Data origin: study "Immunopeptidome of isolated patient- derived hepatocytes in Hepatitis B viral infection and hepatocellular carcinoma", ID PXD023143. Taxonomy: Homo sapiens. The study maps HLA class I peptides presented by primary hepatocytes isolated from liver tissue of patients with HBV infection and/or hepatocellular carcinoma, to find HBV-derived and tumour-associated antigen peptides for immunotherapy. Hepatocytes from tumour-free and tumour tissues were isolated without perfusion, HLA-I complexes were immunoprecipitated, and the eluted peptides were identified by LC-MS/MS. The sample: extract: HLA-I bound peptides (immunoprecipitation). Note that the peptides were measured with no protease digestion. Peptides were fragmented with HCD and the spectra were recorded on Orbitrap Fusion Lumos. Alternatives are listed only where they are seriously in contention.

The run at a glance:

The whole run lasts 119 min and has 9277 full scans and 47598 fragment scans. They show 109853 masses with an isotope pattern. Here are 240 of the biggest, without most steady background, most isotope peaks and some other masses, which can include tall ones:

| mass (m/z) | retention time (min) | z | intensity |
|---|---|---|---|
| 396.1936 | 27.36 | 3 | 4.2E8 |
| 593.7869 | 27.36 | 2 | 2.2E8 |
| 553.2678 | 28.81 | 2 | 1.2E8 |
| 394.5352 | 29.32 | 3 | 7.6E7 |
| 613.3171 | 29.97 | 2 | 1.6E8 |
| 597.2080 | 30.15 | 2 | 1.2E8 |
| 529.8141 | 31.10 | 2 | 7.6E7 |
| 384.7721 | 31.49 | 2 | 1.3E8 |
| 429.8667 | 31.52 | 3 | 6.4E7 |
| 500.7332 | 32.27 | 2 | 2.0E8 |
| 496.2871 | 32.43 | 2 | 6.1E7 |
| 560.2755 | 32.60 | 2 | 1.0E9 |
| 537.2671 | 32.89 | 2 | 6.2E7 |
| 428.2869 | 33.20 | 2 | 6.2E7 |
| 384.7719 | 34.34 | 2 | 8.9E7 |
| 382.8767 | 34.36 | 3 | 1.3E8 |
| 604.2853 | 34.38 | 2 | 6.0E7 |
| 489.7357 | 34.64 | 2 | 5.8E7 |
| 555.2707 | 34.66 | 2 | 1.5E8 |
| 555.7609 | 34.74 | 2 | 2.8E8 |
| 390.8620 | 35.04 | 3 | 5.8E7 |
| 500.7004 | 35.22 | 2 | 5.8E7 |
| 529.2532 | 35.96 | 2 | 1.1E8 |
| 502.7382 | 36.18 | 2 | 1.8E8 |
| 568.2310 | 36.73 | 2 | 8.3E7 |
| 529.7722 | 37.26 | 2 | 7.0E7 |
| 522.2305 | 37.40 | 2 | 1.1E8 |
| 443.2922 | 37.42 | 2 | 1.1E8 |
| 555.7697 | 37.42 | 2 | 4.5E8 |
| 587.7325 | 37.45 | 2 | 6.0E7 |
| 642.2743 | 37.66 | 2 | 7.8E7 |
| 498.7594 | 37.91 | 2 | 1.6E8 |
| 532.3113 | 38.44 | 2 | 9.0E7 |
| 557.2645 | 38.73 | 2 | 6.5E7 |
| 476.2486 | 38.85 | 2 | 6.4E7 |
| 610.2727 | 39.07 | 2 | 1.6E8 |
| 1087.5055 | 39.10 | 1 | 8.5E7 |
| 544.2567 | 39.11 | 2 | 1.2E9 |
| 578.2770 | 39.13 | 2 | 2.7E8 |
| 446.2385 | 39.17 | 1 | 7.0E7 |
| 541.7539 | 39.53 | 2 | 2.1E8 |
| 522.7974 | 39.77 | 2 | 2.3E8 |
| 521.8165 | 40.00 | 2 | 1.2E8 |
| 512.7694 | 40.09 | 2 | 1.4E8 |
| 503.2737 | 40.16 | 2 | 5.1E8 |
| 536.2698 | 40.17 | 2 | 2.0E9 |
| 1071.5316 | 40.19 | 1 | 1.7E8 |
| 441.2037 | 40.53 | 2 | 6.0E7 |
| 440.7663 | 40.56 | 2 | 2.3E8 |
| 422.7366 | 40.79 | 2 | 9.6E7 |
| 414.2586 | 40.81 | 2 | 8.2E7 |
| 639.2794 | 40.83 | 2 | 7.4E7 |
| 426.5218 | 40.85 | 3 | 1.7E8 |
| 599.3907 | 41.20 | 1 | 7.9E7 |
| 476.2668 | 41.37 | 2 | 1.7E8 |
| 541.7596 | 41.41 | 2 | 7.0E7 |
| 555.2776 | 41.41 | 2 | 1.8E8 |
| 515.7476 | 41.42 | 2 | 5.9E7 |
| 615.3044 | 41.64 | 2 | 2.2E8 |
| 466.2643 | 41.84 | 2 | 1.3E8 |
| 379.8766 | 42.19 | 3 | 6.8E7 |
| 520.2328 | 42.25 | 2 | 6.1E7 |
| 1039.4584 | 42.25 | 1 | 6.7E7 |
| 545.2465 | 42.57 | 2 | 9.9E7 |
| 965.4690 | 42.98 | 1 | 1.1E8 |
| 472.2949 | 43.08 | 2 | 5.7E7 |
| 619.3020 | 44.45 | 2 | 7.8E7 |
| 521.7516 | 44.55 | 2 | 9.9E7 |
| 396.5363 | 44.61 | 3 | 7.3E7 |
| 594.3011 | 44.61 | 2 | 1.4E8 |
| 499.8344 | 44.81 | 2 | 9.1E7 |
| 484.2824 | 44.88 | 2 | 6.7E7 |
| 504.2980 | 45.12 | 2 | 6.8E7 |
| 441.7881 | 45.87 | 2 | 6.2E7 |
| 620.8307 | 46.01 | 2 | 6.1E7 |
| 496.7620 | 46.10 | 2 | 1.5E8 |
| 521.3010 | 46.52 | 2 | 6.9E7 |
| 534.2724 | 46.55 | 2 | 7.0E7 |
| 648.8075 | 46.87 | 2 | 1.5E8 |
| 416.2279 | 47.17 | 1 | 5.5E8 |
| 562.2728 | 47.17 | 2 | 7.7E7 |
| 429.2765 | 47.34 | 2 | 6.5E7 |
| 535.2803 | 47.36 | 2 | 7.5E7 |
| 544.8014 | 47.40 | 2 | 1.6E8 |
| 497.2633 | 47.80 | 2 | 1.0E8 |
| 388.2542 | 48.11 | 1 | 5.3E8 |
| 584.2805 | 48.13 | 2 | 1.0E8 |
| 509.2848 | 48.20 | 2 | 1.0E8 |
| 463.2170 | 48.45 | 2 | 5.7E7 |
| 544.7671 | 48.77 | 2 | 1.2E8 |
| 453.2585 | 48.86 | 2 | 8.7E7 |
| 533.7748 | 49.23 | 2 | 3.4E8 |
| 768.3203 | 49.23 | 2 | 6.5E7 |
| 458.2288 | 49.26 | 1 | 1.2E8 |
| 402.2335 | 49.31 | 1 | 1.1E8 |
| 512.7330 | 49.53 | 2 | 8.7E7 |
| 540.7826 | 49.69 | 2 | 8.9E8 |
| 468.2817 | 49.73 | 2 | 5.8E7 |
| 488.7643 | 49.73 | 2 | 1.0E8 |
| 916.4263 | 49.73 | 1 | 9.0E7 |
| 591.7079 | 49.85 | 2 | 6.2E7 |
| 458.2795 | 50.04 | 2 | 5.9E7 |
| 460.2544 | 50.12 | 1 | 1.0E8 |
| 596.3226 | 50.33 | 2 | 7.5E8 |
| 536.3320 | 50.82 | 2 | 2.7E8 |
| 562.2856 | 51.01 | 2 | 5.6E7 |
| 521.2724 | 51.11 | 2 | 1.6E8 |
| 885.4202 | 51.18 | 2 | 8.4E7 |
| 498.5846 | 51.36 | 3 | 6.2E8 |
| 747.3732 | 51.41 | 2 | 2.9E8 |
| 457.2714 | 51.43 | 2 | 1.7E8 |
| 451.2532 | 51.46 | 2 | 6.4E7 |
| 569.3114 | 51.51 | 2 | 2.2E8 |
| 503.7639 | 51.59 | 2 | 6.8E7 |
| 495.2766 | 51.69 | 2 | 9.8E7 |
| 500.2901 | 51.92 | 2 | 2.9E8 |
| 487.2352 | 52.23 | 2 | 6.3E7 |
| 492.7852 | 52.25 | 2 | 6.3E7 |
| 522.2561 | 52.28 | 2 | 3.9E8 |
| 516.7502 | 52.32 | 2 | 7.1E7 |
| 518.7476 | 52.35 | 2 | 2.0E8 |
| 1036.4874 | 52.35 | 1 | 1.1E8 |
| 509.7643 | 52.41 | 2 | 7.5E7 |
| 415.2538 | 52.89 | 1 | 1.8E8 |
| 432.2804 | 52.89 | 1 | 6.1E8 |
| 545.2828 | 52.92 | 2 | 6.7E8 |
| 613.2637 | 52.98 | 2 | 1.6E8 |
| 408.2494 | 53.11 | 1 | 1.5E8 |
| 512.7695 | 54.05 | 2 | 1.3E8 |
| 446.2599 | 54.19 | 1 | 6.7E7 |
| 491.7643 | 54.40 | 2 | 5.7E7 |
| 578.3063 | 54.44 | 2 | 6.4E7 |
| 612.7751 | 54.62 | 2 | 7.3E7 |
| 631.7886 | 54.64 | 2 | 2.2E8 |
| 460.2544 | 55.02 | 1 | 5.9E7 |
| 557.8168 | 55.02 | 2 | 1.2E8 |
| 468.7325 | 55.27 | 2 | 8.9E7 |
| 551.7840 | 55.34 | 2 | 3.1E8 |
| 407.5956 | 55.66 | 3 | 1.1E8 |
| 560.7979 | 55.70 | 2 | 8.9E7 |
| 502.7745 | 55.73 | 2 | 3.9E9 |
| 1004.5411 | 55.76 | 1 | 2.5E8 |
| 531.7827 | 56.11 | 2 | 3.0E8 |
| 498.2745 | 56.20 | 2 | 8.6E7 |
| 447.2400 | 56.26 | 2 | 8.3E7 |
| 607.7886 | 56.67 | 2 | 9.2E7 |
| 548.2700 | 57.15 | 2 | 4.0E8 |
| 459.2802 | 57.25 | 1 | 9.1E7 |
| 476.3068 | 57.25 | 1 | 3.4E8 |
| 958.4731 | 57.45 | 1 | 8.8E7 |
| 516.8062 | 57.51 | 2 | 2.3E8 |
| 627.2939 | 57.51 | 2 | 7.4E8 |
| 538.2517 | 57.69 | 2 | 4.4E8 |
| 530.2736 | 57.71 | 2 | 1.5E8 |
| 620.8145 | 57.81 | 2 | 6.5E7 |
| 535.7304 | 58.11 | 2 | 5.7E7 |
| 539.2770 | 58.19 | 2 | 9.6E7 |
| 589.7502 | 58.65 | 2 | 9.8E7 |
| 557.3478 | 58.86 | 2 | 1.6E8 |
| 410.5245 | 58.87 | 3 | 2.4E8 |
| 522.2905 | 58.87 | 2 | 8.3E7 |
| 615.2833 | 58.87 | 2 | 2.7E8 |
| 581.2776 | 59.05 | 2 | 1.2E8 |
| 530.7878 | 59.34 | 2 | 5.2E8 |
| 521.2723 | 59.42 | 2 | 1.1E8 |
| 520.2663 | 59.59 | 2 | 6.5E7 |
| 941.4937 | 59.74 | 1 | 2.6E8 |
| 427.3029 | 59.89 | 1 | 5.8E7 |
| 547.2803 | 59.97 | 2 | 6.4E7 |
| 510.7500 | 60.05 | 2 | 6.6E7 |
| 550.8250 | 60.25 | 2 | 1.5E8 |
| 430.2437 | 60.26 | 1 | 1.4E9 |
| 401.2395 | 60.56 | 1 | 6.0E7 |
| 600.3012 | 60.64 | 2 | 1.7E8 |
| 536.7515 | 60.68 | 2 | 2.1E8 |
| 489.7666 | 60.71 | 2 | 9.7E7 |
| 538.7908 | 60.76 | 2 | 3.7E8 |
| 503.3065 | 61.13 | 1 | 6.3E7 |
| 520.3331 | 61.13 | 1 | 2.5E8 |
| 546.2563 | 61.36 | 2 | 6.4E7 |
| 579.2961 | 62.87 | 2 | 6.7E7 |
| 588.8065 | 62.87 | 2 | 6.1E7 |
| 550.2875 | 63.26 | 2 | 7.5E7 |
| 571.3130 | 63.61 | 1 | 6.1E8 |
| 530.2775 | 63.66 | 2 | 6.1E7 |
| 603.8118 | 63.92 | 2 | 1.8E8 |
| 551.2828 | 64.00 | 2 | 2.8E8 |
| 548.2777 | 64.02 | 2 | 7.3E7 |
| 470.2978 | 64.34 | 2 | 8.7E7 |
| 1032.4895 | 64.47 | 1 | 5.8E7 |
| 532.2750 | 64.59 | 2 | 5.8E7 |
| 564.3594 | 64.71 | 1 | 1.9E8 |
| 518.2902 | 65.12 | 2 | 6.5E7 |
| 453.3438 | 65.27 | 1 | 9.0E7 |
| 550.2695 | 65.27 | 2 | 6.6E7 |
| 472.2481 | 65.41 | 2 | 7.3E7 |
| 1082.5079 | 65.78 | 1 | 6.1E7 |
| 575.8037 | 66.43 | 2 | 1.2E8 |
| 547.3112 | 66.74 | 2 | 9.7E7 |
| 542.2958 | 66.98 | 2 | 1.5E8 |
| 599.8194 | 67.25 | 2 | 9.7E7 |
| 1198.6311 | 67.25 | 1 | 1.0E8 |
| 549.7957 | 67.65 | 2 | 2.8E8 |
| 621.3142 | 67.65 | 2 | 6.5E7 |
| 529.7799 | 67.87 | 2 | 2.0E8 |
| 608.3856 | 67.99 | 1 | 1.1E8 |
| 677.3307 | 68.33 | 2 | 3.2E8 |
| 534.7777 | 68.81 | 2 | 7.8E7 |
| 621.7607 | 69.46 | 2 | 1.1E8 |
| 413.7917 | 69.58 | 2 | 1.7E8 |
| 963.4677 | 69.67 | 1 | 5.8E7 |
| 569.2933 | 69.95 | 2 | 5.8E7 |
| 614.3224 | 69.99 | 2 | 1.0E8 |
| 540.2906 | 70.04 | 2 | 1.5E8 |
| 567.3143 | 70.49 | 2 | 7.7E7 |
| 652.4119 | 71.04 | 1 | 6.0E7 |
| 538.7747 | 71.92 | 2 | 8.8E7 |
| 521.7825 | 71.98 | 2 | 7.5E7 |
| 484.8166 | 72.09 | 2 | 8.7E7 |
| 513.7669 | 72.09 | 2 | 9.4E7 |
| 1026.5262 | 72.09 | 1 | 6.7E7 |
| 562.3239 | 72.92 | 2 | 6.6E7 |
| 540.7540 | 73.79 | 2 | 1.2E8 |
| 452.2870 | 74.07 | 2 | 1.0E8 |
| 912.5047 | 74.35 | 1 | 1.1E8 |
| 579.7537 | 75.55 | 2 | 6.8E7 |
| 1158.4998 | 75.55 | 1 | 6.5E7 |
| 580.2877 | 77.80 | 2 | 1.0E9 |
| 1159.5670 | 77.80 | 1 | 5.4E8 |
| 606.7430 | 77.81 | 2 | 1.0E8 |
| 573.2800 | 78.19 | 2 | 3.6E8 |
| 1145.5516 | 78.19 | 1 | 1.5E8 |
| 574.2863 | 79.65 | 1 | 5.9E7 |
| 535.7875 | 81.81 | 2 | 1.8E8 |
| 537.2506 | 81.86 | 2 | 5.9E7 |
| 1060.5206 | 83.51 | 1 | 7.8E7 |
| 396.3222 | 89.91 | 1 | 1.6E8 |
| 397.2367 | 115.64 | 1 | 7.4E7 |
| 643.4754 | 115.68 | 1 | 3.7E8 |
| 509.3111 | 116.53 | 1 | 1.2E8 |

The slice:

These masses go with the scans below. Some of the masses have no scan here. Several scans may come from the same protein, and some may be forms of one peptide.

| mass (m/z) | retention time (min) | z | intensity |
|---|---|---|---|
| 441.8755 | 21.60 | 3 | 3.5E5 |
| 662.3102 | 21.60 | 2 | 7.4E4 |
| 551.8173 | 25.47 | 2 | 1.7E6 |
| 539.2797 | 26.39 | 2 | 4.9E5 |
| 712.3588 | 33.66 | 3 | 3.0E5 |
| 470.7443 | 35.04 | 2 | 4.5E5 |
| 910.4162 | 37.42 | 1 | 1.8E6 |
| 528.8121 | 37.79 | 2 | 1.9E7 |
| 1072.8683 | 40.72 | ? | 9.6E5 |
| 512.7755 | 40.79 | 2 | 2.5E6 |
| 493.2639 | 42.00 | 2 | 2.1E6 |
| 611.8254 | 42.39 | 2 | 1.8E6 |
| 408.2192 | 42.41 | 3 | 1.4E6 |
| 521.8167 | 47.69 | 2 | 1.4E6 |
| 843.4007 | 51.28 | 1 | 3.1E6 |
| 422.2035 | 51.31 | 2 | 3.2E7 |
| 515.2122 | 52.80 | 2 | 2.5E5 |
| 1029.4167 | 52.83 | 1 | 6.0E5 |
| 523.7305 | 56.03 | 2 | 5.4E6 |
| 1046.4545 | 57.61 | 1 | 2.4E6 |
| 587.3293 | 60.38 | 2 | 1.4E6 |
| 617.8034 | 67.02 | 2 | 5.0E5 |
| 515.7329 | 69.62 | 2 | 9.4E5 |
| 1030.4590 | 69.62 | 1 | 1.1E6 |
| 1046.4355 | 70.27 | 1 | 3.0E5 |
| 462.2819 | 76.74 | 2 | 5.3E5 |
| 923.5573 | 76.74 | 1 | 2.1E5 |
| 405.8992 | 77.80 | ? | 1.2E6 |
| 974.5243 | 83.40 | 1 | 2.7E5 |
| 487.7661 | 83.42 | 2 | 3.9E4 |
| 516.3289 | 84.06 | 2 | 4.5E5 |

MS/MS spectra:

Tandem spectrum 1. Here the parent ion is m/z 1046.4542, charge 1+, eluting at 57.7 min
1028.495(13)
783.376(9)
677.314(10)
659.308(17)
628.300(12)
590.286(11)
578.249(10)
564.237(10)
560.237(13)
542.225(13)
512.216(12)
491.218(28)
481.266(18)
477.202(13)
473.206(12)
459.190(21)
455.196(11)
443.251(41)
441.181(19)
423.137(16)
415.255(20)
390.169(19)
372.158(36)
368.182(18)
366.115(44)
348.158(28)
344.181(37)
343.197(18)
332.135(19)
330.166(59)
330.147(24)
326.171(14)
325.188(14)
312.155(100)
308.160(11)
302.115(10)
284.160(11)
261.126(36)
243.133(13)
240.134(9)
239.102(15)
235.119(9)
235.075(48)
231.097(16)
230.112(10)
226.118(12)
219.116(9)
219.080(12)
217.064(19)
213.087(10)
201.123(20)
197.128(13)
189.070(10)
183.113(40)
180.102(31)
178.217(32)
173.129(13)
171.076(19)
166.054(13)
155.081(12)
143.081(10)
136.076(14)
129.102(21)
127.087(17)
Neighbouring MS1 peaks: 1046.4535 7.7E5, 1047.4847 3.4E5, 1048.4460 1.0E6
Candidate: VTEIM(ox)SMGY, likely; or TELM(ox)VSMGY, long shot
From: UV excision repair protein RAD23 homolog B (RAD23B, P54727), if the peptide is right
Peaks accounted for (top candidate): y2 (239.102) | b2 (201.123) | b3 (330.166) | b4 (443.251) | b5 (590.286) | b6 (677.314) | b6-H2O (659.308) | a2 (173.129) | a4 (415.255) | imm Y (136.076)

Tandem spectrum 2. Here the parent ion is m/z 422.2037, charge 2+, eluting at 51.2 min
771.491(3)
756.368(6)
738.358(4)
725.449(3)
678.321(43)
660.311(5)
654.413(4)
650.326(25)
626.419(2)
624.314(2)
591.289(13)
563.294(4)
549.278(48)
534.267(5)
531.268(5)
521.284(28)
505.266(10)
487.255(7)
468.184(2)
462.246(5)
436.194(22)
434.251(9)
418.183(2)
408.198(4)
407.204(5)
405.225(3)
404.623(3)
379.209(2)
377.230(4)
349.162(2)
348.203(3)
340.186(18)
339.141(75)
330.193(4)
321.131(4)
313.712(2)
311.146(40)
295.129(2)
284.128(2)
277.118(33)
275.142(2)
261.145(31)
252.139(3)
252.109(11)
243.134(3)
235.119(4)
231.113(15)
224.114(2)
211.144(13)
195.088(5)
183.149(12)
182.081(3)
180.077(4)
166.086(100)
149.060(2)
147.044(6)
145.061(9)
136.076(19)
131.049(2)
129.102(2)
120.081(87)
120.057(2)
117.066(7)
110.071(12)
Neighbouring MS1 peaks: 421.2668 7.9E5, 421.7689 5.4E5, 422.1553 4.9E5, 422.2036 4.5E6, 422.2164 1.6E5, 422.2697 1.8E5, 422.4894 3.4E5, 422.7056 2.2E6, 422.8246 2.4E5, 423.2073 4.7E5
Candidate: SGGHPLEF, very likely
From: UV excision repair protein RAD23 homolog B (RAD23B, P54727)
Peaks accounted for: y1 (166.086) | y2 (295.129) | y4 (505.266) | y7 (756.368) | b2 (145.061) | b4 (339.141) | b5 (436.194) | b6 (549.278) | b6^2 (275.142) | b7 (678.321) | y2-H2O (277.118) | y4-H2O (487.255) | y5-H2O (624.314) | y7-H2O (738.358) | b4-H2O (321.131) | b5-H2O (418.183) | b6-H2O (531.268) | b7-H2O (660.311) | a2 (117.066) | a4 (311.146) | a5 (408.198) | a6 (521.284) | a7 (650.326) | internal-PL-CO (183.149) | internal-GH (195.088) | internal-PL (211.144) | internal-HP (235.119) | internal-LE (243.134) | internal-GGH (252.109) | internal-PLE (340.186) | internal-HPL (348.203) | internal-GGHP (349.162) | internal-GHPL (405.225) | imm H (110.071) | imm F (120.081)

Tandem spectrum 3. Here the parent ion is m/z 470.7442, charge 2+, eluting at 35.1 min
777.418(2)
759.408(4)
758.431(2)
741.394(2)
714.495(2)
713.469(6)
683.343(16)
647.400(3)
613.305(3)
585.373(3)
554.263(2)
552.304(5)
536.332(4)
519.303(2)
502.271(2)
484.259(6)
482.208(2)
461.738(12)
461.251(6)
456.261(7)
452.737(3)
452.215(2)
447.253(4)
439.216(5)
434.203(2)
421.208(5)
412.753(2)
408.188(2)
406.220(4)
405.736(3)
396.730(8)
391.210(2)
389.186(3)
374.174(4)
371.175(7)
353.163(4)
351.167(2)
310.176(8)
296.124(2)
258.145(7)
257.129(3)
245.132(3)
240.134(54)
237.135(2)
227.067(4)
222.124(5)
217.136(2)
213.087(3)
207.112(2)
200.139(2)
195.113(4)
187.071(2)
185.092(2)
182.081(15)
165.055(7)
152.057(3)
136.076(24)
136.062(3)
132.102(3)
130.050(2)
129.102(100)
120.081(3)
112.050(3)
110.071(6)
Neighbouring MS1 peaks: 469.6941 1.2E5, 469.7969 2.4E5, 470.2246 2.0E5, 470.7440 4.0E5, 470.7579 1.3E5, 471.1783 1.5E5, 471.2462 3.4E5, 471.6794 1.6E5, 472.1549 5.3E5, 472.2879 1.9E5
Candidate: none found

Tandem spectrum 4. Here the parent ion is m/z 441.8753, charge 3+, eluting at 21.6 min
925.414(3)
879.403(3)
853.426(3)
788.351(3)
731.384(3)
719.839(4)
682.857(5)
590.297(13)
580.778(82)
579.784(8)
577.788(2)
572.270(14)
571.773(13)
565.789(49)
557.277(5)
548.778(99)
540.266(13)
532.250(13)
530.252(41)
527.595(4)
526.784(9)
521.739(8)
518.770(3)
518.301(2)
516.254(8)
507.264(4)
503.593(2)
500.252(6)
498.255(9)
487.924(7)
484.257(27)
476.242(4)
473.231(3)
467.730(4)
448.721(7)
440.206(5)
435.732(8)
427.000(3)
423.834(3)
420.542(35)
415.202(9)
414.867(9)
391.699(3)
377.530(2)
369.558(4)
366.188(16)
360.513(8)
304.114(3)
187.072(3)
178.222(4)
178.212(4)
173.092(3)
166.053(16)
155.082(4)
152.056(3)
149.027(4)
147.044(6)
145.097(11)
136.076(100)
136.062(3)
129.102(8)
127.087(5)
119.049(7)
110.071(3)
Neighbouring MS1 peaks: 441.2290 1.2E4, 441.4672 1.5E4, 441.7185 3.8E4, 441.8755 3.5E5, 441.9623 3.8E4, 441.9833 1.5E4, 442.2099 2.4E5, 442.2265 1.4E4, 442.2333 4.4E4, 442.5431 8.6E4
Candidate: YPERNRENVM(ox), near certain
From: 6-phosphofructo-2-kinase/fructose-2,6-bisphosphatase 2 (PFKFB2, O60825)
Peaks accounted for: y1 (166.053) | y7^2 (467.730) | y8^2 (532.250) | y9^2 (580.778) | b7^2 (473.231) | b8^2 (530.252) | b9^2 (579.784) | y7-CH4SO^2 (435.732) | y8-CH4SO^2 (500.252) | y9-CH4SO^2 (548.778) | y9-H2O^2 (571.773) | y9-NH3^2 (572.270) | b8-NH3^2 (521.739) | precursor-CH4SO^3 (420.542) | imm Y (136.076)

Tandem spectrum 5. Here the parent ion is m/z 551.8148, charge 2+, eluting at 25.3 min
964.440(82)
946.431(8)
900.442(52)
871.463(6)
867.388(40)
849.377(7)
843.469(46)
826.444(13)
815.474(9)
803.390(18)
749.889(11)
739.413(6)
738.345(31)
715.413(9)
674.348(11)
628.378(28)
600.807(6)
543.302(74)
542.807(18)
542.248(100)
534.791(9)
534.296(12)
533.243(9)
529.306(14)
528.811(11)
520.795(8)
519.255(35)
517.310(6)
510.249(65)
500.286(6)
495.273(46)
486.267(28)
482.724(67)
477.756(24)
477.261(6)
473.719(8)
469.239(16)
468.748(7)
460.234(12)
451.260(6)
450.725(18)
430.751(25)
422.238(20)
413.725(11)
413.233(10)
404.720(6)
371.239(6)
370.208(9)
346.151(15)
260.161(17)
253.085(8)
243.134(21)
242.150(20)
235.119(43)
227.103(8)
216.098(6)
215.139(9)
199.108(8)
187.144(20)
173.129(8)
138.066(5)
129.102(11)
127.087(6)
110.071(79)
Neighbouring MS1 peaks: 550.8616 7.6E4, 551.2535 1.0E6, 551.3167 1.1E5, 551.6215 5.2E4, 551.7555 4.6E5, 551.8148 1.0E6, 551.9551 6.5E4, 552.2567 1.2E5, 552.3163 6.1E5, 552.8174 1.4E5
Candidate: TLREKSQQL, near certain
From: Rab GTPase-binding effector protein 1 (RABEP1, Q15276)
Peaks accounted for: y2 (260.161) | b2 (215.139) | b3 (371.239) | b4 (500.286) | b5 (628.378) | b6 (715.413) | b7 (843.469) | b7^2 (422.238) | b8^2 (486.267) | y2-H2O (242.150) | y2-NH3 (243.134) | y3-H2O (370.208) | y7-NH3 (871.463) | b7-NH3 (826.444) | b7-H2O^2 (413.233) | b7-NH3^2 (413.725) | b8-H2O^2 (477.261) | b8-NH3^2 (477.756) | a2 (187.144) | a7 (815.474) | precursor-H2O^2 (542.807) | precursor-NH3^2 (543.302)

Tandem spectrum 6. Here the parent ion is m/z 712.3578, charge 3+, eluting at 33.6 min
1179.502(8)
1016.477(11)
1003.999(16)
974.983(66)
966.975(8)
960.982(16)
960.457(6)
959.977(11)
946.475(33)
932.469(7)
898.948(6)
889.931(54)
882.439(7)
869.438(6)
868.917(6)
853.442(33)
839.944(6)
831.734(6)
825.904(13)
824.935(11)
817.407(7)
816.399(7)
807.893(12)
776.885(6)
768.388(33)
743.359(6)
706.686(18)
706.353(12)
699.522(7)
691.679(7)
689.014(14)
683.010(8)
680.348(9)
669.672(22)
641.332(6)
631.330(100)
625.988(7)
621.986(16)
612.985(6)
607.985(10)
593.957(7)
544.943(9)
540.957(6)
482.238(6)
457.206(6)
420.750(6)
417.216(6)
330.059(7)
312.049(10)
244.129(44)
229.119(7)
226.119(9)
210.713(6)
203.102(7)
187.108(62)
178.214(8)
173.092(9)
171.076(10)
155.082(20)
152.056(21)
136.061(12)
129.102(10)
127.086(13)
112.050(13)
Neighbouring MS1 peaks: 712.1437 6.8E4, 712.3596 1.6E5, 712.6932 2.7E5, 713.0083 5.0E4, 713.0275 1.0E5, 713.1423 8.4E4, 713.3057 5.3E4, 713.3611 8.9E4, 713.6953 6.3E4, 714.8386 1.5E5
Candidate: no peptide assigned

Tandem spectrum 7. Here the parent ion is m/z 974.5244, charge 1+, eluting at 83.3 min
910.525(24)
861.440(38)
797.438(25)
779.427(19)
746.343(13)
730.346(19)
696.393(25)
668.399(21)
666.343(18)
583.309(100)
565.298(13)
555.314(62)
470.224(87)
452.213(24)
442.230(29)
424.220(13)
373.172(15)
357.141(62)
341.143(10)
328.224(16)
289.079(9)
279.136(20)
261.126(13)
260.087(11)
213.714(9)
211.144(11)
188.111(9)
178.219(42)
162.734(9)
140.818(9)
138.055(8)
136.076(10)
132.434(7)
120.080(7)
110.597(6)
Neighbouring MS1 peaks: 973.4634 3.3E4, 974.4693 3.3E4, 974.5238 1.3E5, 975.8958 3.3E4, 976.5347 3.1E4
Candidate: IPSGDLLM(ox)L, near certain
From: 24-hydroxycholesterol 7-alpha-hydroxylase (CYP39A1, Q9NYL5)
Peaks accounted for: y2 (279.136) | y8 (861.440) | b2 (211.144) | b5 (470.224) | b6 (583.309) | b7 (696.393) | y2-H2O (261.126) | y3-CH4SO (328.224) | y8-CH4SO (797.438) | b5-H2O (452.213) | b6-H2O (565.298) | b8-CH4SO (779.427) | a5 (442.230) | a6 (555.314) | a7 (668.399) | precursor-CH4SO (910.525) | internal-SGD (260.087) | internal-PSGD (357.141) | internal-SGDL (373.172)

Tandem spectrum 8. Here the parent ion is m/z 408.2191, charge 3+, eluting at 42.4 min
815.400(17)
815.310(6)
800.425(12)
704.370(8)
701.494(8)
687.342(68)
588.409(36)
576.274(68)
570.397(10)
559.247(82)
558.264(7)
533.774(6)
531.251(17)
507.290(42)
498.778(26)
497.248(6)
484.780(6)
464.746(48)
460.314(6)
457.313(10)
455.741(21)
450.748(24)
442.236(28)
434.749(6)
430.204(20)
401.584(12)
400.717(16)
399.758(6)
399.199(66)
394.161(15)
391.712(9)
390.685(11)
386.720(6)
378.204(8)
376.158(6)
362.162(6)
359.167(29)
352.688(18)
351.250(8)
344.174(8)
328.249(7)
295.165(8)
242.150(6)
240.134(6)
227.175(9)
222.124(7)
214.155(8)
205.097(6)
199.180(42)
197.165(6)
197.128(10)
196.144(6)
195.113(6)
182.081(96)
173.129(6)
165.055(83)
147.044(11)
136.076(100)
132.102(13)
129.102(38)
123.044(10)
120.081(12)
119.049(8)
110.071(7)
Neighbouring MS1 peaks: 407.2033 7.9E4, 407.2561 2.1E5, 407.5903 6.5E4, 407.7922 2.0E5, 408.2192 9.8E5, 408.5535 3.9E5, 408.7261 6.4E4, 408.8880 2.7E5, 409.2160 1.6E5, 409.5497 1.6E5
Candidate: RSDAEKQLLY, near certain
From: Tyrosine-protein kinase FRK (FRK, P42685)
Peaks accounted for: y1 (182.081) | y2 (295.165) | y9^2 (533.774) | b3 (359.167) | b4 (430.204) | b5 (559.247) | b6 (687.342) | b6^2 (344.174) | b7 (815.400) | b8^2 (464.746) | b7-H2O^2 (399.199) | b8-H2O^2 (455.741) | a5 (531.251) | internal-LL-CO (199.180) | internal-QL-CO (214.155) | internal-LL (227.175) | internal-QL (242.150) | imm Y (136.076)

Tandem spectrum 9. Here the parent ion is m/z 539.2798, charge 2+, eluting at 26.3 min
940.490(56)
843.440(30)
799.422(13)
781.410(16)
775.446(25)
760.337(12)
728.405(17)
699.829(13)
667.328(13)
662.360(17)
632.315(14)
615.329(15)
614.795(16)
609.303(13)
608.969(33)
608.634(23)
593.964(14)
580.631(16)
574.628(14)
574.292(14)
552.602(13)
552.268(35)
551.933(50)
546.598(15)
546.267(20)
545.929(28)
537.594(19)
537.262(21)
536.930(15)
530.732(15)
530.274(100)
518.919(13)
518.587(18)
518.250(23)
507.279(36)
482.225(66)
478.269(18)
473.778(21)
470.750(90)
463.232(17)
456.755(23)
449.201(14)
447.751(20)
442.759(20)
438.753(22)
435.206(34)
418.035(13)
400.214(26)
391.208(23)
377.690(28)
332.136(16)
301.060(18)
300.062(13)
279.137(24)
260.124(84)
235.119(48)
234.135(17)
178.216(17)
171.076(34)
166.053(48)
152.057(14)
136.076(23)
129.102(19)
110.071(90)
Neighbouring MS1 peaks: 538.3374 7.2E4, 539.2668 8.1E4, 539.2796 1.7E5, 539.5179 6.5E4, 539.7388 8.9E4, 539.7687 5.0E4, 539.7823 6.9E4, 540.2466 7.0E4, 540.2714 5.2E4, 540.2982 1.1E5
Candidate: HPDIHKAIM(ox), near certain
From: 24-hydroxycholesterol 7-alpha-hydroxylase (CYP39A1, Q9NYL5)
Peaks accounted for: y1 (166.053) | y2 (279.137) | y4 (478.269) | y5 (615.329) | y7 (843.440) | y8 (940.490) | y8^2 (470.750) | b2 (235.119) | b4 (463.232) | b7 (799.422) | b7^2 (400.214) | b8^2 (456.755) | y8-CH4SO^2 (438.753) | b3-H2O (332.136) | b7-H2O (781.410) | b7-H2O^2 (391.208) | b8-H2O^2 (447.751) | precursor-CH4SO^2 (507.279) | precursor-H2O^2 (530.274) | internal-PDIHKA (662.360) | imm H (110.071)

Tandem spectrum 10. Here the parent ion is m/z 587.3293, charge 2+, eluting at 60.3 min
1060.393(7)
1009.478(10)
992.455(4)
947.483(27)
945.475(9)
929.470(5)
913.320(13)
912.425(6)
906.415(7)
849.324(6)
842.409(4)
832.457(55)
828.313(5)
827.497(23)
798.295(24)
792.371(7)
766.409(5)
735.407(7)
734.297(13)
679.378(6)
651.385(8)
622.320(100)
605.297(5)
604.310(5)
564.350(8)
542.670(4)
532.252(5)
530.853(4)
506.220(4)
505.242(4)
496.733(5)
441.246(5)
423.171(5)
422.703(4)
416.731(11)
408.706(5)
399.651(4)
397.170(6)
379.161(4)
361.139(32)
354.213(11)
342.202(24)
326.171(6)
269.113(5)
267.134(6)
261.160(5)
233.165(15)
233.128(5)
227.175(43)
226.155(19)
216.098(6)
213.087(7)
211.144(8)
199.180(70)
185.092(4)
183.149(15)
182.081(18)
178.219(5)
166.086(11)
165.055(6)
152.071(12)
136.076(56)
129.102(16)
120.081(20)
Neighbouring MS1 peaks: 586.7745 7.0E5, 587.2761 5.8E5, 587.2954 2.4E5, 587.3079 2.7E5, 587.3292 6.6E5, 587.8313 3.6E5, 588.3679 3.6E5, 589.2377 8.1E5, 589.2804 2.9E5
Candidate: LLDPLPKQSY, near certain
From: 24-hydroxycholesterol 7-alpha-hydroxylase (CYP39A1, Q9NYL5)
Peaks accounted for: y1 (182.081) | y2 (269.113) | y3 (397.170) | y5 (622.320) | y6 (735.407) | y7 (832.457) | y7^2 (416.731) | y8 (947.483) | b2 (227.175) | b3 (342.202) | y3-H2O (379.161) | y5-H2O (604.310) | y5-NH3 (605.297) | y8-H2O (929.470) | a2 (199.180) | internal-PL-CO (183.149) | internal-DP-CO (185.092) | internal-PL (211.144) | internal-DP (213.087) | internal-QS (216.098) | internal-PK (226.155) | internal-LDP (326.171) | internal-PKQ (354.213) | internal-PKQS (441.246) | internal-PLPKQ (564.350) | internal-PLPKQS (651.385) | imm Y (136.076)

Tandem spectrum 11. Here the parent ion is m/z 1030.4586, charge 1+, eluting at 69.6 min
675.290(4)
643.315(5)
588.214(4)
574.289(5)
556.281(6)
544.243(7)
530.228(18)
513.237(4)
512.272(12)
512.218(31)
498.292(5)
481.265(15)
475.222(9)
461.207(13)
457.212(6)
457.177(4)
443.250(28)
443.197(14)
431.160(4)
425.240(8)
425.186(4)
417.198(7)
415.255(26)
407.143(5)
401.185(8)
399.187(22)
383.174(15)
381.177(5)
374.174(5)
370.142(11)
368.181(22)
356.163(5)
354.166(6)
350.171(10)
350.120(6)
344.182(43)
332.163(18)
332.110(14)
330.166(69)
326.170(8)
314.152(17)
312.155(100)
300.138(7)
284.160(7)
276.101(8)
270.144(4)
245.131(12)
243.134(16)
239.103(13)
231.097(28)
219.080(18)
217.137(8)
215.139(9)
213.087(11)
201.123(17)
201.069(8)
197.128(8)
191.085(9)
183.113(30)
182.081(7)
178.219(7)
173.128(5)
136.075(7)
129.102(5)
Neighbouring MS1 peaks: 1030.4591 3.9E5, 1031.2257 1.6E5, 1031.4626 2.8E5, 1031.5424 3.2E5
Candidate: VTEIMSMGY, near certain
From: UV excision repair protein RAD23 homolog B (RAD23B, P54727)
Peaks accounted for: y1 (182.081) | y2 (239.103) | y3 (370.142) | y4 (457.177) | y5 (588.214) | b2 (201.123) | b3 (330.166) | b4 (443.250) | b5 (574.289) | b4-H2O (425.240) | b5-H2O (556.281) | b6-H2O (643.315) | a2 (173.128) | a4 (415.255) | internal-SMG (276.101) | internal-IMS-H2O (314.152) | internal-TEI-H2O (326.170) | internal-MSM-H2O (332.110) | internal-IMS (332.163) | internal-TEI (344.182) | internal-MSM (350.120) | internal-EIM-H2O (356.163) | internal-EIM (374.174) | internal-MSMG (407.143) | internal-EIMS (461.207) | internal-TEIM (475.222) | imm Y (136.075)

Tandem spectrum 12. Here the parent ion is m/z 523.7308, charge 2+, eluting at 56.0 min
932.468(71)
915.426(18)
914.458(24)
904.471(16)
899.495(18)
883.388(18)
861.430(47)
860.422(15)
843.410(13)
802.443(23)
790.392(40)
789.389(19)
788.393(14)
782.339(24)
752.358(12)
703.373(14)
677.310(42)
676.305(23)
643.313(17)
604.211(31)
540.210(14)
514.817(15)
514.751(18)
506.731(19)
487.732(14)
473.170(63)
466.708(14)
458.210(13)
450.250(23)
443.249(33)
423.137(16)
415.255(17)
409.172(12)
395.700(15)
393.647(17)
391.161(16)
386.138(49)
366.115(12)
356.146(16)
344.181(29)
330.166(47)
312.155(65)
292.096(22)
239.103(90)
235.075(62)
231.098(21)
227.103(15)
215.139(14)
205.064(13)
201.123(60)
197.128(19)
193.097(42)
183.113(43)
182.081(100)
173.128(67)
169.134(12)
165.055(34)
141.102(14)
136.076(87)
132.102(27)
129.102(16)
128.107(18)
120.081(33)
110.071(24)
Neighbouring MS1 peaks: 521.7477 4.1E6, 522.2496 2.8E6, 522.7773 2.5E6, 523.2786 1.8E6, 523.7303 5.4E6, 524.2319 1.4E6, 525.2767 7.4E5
Compared with scan 11, this peptide measures about 16.00 Da heavier. Recurring here: that scan's b2, b3, b4, y1 and y2. Moved by the same mass: scan 11's y3 to 386.138, y4 to 473.170, y5 to 604.211.
Candidate: VTEIMSM(ox)GY, very likely
From: UV excision repair protein RAD23 homolog B (RAD23B, P54727)
Peaks accounted for: y1 (182.081) | y2 (239.103) | y3 (386.138) | y4 (473.170) | y5 (604.211) | b2 (201.123) | b3 (330.166) | b4 (443.249) | y4-CH4SO (409.172) | y5-CH4SO (540.210) | y7-CH4SO (782.339) | y8-CH4SO (883.388) | b2-H2O (183.113) | b3-H2O (312.155) | b6-H2O (643.313) | a2 (173.128) | a4 (415.255) | internal-M(ox)G (205.064) | internal-TE (231.098) | internal-SM(ox) (235.075) | internal-SM(ox)G (292.096) | internal-TEI (344.181) | internal-MSM(ox) (366.115) | internal-MSM(ox)G (423.137) | imm Y (136.076)

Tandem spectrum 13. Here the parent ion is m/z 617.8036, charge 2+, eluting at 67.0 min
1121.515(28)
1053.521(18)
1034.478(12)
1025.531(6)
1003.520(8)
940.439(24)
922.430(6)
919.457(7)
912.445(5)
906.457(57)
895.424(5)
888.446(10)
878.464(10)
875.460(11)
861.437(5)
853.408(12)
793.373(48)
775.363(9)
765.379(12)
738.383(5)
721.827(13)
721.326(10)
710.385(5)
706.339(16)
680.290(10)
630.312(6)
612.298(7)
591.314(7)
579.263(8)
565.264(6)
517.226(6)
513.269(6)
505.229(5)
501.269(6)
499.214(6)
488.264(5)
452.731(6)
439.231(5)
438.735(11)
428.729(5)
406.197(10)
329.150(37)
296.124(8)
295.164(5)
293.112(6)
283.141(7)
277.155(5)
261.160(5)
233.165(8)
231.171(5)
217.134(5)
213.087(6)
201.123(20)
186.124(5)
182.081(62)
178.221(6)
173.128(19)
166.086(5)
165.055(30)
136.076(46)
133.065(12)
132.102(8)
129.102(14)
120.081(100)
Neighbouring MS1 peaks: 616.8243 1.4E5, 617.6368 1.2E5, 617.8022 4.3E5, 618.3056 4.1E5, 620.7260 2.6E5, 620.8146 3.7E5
Candidate: ISDGKEYLFY, near certain
From: Cation-independent mannose-6-phosphate receptor (IGF2R, P11717)
Peaks accounted for: y1 (182.081) | y2 (329.150) | y7 (919.457) | y8 (1034.478) | y9 (1121.515) | b2 (201.123) | b5 (501.269) | b6 (630.312) | b7 (793.373) | b8 (906.457) | b9 (1053.521) | b6-H2O (612.298) | b7-H2O (775.363) | b8-H2O (888.446) | a2 (173.128) | a7 (765.379) | a8 (878.464) | a9 (1025.531) | internal-GK (186.124) | internal-LF-CO (233.165) | internal-LF (261.160) | internal-YL (277.155) | internal-EY (293.112) | internal-EYL (406.197) | imm F (120.081) | imm Y (136.076)

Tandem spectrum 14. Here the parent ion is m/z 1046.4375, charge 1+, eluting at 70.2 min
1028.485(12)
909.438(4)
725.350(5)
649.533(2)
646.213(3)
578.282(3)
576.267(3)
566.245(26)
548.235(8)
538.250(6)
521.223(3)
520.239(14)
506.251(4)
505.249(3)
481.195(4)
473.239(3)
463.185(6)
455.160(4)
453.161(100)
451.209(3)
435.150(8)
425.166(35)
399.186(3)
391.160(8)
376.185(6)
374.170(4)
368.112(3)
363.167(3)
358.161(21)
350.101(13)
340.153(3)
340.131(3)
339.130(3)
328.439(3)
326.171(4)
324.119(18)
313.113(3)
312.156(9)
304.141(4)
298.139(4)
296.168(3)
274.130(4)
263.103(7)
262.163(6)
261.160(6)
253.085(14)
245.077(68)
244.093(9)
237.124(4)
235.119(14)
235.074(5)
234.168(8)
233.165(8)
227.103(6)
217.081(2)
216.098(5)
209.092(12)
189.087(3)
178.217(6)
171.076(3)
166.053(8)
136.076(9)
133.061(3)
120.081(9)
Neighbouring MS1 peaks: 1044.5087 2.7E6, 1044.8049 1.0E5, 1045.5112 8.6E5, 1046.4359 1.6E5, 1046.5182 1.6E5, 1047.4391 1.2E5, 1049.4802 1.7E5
Candidate: (pyro)-QPDELLDSM(ox), near certain
From: Oligoribonuclease, mitochondrial (REXO2, Q9Y3B8)
Peaks accounted for: y1 (166.053) | y2 (253.085) | y3 (368.112) | y4 (481.195) | b2 (209.092) | b3 (324.119) | b4 (453.161) | b5 (566.245) | y2-CH4SO (189.087) | y2-H2O (235.074) | y3-H2O (350.101) | y4-H2O (463.185) | y5-H2O (576.267) | b4-H2O (435.150) | b5-H2O (548.235) | a4 (425.166) | a5 (538.250) | internal-DEL-H2O (340.153) | internal-DEL (358.161)

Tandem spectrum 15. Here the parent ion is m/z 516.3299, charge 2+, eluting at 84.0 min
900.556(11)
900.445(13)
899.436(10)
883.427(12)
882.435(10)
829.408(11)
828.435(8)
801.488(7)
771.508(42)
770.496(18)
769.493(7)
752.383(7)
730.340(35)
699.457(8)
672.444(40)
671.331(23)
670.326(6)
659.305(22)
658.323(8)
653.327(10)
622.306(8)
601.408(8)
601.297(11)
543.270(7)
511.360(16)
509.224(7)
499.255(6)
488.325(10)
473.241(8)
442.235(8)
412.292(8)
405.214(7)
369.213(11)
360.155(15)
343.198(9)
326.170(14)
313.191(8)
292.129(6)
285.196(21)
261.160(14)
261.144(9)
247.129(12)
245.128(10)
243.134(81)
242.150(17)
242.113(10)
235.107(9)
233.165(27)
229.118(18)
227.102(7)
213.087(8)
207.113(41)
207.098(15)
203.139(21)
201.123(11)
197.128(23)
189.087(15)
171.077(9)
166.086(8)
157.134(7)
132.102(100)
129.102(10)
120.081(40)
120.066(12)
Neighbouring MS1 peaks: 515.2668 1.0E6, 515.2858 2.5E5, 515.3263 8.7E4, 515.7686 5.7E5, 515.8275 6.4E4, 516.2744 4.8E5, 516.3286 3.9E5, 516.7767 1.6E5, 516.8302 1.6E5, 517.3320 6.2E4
Candidate: FLKVLAVEL, near certain
From: Cytochrome P450 26B1 (CYP26B1, Q9NR63)
Peaks accounted for: y1 (132.102) | y2 (261.144) | b2 (261.160) | b4 (488.325) | b5 (601.408) | b6 (672.444) | b7 (771.508) | b8 (900.556) | y2-H2O (243.134) | a2 (233.165) | internal-KVLA (412.292) | imm F (120.081)

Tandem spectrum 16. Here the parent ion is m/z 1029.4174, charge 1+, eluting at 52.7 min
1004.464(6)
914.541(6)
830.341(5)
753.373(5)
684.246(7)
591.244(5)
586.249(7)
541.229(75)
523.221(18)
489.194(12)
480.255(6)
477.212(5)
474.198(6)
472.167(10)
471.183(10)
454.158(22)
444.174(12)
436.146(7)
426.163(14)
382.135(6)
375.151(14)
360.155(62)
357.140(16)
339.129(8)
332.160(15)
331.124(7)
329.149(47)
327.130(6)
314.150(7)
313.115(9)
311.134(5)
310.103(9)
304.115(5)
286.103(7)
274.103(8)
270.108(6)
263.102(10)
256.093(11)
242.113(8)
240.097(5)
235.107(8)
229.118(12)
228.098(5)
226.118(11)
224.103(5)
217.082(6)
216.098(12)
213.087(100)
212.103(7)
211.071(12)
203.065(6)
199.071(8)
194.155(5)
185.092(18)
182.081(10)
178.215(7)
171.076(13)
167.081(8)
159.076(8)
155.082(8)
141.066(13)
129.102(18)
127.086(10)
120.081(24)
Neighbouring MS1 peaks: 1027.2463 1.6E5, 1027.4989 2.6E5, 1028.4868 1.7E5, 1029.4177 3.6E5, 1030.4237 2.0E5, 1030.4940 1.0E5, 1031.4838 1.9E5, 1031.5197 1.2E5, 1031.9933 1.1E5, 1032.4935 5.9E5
Candidate: ASDTNPDFY, near certain
From: Cation-independent mannose-6-phosphate receptor (IGF2R, P11717)
Peaks accounted for: y1 (182.081) | y2 (329.149) | y3 (444.174) | y4 (541.229) | b2 (159.076) | b3 (274.103) | b4 (375.151) | b5 (489.194) | b6 (586.249) | y3-H2O (426.163) | y4-H2O (523.221) | b4-H2O (357.140) | b5-H2O (471.183) | b5-NH3 (472.167) | b7-NH3 (684.246) | internal-SDT-H2O (286.103) | internal-SDT (304.115) | internal-DTN-H2O (313.115) | internal-NPD (327.130) | internal-DTN (331.124) | internal-PDF (360.155) | internal-NPDF (474.198) | imm F (120.081)

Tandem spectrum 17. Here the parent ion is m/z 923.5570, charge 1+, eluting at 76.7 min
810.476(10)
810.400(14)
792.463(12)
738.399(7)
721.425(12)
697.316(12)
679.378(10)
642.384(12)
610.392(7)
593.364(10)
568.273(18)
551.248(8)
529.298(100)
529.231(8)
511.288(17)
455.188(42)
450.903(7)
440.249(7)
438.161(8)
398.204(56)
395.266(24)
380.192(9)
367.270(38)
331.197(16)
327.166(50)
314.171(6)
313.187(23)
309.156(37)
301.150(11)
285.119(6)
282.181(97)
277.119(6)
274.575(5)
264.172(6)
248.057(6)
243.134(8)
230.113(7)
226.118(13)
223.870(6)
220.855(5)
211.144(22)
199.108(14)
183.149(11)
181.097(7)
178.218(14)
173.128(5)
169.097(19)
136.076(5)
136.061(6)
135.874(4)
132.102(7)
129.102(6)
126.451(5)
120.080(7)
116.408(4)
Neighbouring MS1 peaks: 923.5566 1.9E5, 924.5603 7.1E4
Candidate: LPALPTQAL, near certain
From: FERM domain-containing protein 4A (FRMD4A, Q9P2Q2)
Peaks accounted for: y1 (132.102) | y3 (331.197) | y5 (529.298) | y6 (642.384) | y8 (810.476) | b2 (211.144) | b3 (282.181) | b4 (395.266) | b6 (593.364) | b7 (721.425) | b8 (792.463) | y3-H2O (313.187) | y5-H2O (511.288) | a2 (183.149) | a4 (367.270) | internal-TQA (301.150) | internal-PTQ-H2O (309.156) | internal-PTQ (327.166) | internal-PTQA (398.204) | internal-LPTQ (440.249)

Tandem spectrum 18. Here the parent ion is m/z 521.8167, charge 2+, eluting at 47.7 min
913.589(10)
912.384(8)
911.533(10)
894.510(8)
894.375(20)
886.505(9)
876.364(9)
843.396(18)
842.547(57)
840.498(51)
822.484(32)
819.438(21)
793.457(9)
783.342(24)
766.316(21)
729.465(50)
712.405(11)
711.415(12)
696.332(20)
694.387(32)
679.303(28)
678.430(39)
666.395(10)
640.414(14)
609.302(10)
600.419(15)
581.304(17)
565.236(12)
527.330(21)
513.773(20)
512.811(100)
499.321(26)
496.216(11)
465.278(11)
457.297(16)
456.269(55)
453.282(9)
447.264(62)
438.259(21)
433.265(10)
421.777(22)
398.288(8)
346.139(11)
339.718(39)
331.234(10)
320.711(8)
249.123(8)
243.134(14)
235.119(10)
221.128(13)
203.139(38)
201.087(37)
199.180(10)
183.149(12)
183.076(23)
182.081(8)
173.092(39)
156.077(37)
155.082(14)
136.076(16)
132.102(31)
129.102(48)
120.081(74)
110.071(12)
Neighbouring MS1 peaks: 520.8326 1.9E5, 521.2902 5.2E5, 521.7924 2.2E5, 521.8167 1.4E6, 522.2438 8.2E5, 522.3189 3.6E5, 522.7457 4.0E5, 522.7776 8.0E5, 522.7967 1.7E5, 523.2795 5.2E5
Candidate: EAIERLKAL, near certain
From: UV excision repair protein RAD23 homolog B (RAD23B, P54727) (or a close relative)
Peaks accounted for: y1 (132.102) | y2 (203.139) | y3 (331.234) | y5 (600.419) | y6 (729.465) | y7 (842.547) | y7^2 (421.777) | y8 (913.589) | y8^2 (457.297) | b2 (201.087) | b6 (712.405) | b7 (840.498) | b8 (911.533) | b8^2 (456.269) | b2-H2O (183.076) | b5-H2O (581.304) | b6-H2O (694.387) | b7-H2O (822.484) | b8-NH3 (894.510) | b8-H2O^2 (447.264) | a2 (173.092) | precursor-H2O^2 (512.811) | internal-IE (243.134) | internal-RLK (398.288) | internal-ERLK (527.330)

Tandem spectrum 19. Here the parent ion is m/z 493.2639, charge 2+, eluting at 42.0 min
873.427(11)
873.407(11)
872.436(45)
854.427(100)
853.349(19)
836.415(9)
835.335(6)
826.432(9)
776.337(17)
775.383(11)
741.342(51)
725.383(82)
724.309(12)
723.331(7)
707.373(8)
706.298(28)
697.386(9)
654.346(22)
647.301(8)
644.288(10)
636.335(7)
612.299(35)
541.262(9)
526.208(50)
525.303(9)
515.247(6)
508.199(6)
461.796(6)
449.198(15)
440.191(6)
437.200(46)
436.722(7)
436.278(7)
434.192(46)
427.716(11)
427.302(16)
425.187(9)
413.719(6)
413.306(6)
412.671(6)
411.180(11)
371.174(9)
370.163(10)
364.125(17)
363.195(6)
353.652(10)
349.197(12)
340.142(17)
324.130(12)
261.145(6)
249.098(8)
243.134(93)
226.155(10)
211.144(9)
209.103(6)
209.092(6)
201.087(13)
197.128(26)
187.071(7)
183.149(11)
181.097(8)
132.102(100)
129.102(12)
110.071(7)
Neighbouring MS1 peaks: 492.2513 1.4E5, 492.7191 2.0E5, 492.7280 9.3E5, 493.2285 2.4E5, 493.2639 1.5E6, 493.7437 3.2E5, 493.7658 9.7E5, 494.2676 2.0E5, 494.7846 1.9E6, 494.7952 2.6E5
Candidate: LPKGEEAEL, near certain
From: FERM domain-containing protein 4A (FRMD4A, Q9P2Q2)
Peaks accounted for: y1 (132.102) | y2 (261.145) | y7 (775.383) | y8 (872.436) | y8^2 (436.722) | b2 (211.144) | b5 (525.303) | b6 (654.346) | b7 (725.383) | b7^2 (363.195) | b8 (854.427) | b8^2 (427.716) | y2-H2O (243.134) | b6-H2O (636.335) | b7-H2O (707.373) | b8-H2O (836.415) | a2 (183.149) | a7 (697.386) | a8 (826.432) | internal-GE (187.071) | internal-EA (201.087) | internal-PK (226.155) | internal-PKGEE (541.262) | internal-PKGEEA (612.299)

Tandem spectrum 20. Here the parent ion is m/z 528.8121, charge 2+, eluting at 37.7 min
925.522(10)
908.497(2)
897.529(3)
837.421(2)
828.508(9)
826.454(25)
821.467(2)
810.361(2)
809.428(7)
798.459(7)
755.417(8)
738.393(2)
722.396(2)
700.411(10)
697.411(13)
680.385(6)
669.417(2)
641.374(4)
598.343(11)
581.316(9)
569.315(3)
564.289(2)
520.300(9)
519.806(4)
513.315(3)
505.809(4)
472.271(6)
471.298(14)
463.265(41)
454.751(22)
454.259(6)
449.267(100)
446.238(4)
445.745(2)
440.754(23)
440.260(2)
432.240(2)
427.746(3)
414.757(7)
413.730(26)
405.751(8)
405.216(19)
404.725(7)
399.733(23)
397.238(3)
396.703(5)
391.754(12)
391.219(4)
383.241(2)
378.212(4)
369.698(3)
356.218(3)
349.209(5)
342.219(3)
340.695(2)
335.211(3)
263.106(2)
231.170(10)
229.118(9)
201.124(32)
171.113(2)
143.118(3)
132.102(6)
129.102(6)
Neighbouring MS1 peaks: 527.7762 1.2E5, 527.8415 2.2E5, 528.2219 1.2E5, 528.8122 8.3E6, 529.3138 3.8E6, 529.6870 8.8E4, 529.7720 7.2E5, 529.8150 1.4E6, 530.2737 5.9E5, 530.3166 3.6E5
Candidate: DLKRQNAVL, near certain
From: Rab GTPase-binding effector protein 1 (RABEP1, Q15276)
Peaks accounted for: y1 (132.102) | y2 (231.170) | y6 (700.411) | y7 (828.508) | y7^2 (414.757) | y8^2 (471.298) | b2 (229.118) | b4 (513.315) | b5 (641.374) | b6 (755.417) | b6^2 (378.212) | b7 (826.454) | b7^2 (413.730) | b8 (925.522) | b8^2 (463.265) | b6-NH3 (738.393) | b6-NH3^2 (369.698) | b7-NH3 (809.428) | b7-H2O^2 (404.725) | b7-NH3^2 (405.216) | b8-NH3 (908.497) | b8-H2O^2 (454.259) | b8-NH3^2 (454.751) | a2 (201.124) | a7 (798.459) | a8 (897.529) | precursor-H2O^2 (519.806) | precursor-NH3^2 (520.300) | internal-AV-CO (143.118) | internal-AV (171.113)

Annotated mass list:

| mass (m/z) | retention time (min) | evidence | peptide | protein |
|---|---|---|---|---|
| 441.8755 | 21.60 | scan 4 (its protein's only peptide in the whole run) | YPERNRENVM(ox) | PFKFB2 (rests on one peptide) |
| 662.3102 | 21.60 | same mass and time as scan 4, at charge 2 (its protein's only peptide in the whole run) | YPERNRENVM(ox) | PFKFB2 (rests on one peptide) |
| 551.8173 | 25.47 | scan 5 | TLREKSQQL | RABEP1 |
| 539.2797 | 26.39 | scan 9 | HPDIHKAIM(ox) | CYP39A1 |
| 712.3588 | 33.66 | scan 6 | unknown | - |
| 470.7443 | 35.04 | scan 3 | unknown | - |
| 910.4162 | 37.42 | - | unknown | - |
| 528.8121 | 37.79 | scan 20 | DLKRQNAVL | RABEP1 |
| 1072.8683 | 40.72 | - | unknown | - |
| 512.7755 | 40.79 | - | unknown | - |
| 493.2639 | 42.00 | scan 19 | LPKGEEAEL | FRMD4A |
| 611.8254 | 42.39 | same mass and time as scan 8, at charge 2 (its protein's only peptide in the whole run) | RSDAEKQLLY | FRK (rests on one peptide) |
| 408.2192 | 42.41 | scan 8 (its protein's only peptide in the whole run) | RSDAEKQLLY | FRK (rests on one peptide) |
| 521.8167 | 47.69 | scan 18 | EAIERLKAL | RAD23B (or a close relative) |
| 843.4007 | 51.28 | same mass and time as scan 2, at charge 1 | SGGHPLEF | RAD23B |
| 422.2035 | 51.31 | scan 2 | SGGHPLEF | RAD23B |
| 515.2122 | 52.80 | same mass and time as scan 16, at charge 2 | ASDTNPDFY | IGF2R |
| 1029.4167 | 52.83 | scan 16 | ASDTNPDFY | IGF2R |
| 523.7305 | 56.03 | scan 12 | VTEIMSM(ox)GY | RAD23B |
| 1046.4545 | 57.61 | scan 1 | VTEIM(ox)SMGY (uncertain) | RAD23B, if the peptide is right |
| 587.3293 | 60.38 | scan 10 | LLDPLPKQSY | CYP39A1 |
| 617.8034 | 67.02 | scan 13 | ISDGKEYLFY | IGF2R |
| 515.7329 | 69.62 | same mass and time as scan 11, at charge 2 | VTEIMSMGY | RAD23B |
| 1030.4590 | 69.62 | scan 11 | VTEIMSMGY | RAD23B |
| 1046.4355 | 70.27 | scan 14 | (pyro)-QPDELLDSM(ox) | REXO2 |
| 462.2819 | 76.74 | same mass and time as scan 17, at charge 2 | LPALPTQAL | FRMD4A |
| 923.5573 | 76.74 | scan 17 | LPALPTQAL | FRMD4A |
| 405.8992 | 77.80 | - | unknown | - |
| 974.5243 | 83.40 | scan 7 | IPSGDLLM(ox)L | CYP39A1 |
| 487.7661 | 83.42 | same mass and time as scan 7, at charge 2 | IPSGDLLM(ox)L | CYP39A1 |
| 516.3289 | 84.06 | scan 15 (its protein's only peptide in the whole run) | FLKVLAVEL | CYP26B1 (rests on one peptide) |

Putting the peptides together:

- Scans 2, 11, 12 and 18: 3 peptides of UV excision repair protein RAD23 homolog B (RAD23B, P54727). These scans cover residues 194-202, 271-278 and 368-376 of its 409 residues. 1 of the peptides could also come from a close relative. Scan 1 may belong here too.
- Scans 5 and 20: 2 peptides of Rab GTPase-binding effector protein 1 (RABEP1, Q15276). These scans cover residues 56-64 and 761-769 of its 862 residues.
- Scans 7, 9 and 10: 3 peptides of 24-hydroxycholesterol 7-alpha-hydroxylase (CYP39A1, Q9NYL5). These scans cover residues 292-300, 359-367 and 439-448 of its 469 residues.
- Scans 13 and 16: 2 peptides of Cation-independent mannose-6-phosphate receptor (IGF2R, P11717). These scans cover residues 353-362 and 1683-1691 of its 2491 residues.
- Scans 17 and 19: 2 peptides of FERM domain-containing protein 4A (FRMD4A, Q9P2Q2). These scans cover residues 166-174 and 454-462 of its 1039 residues.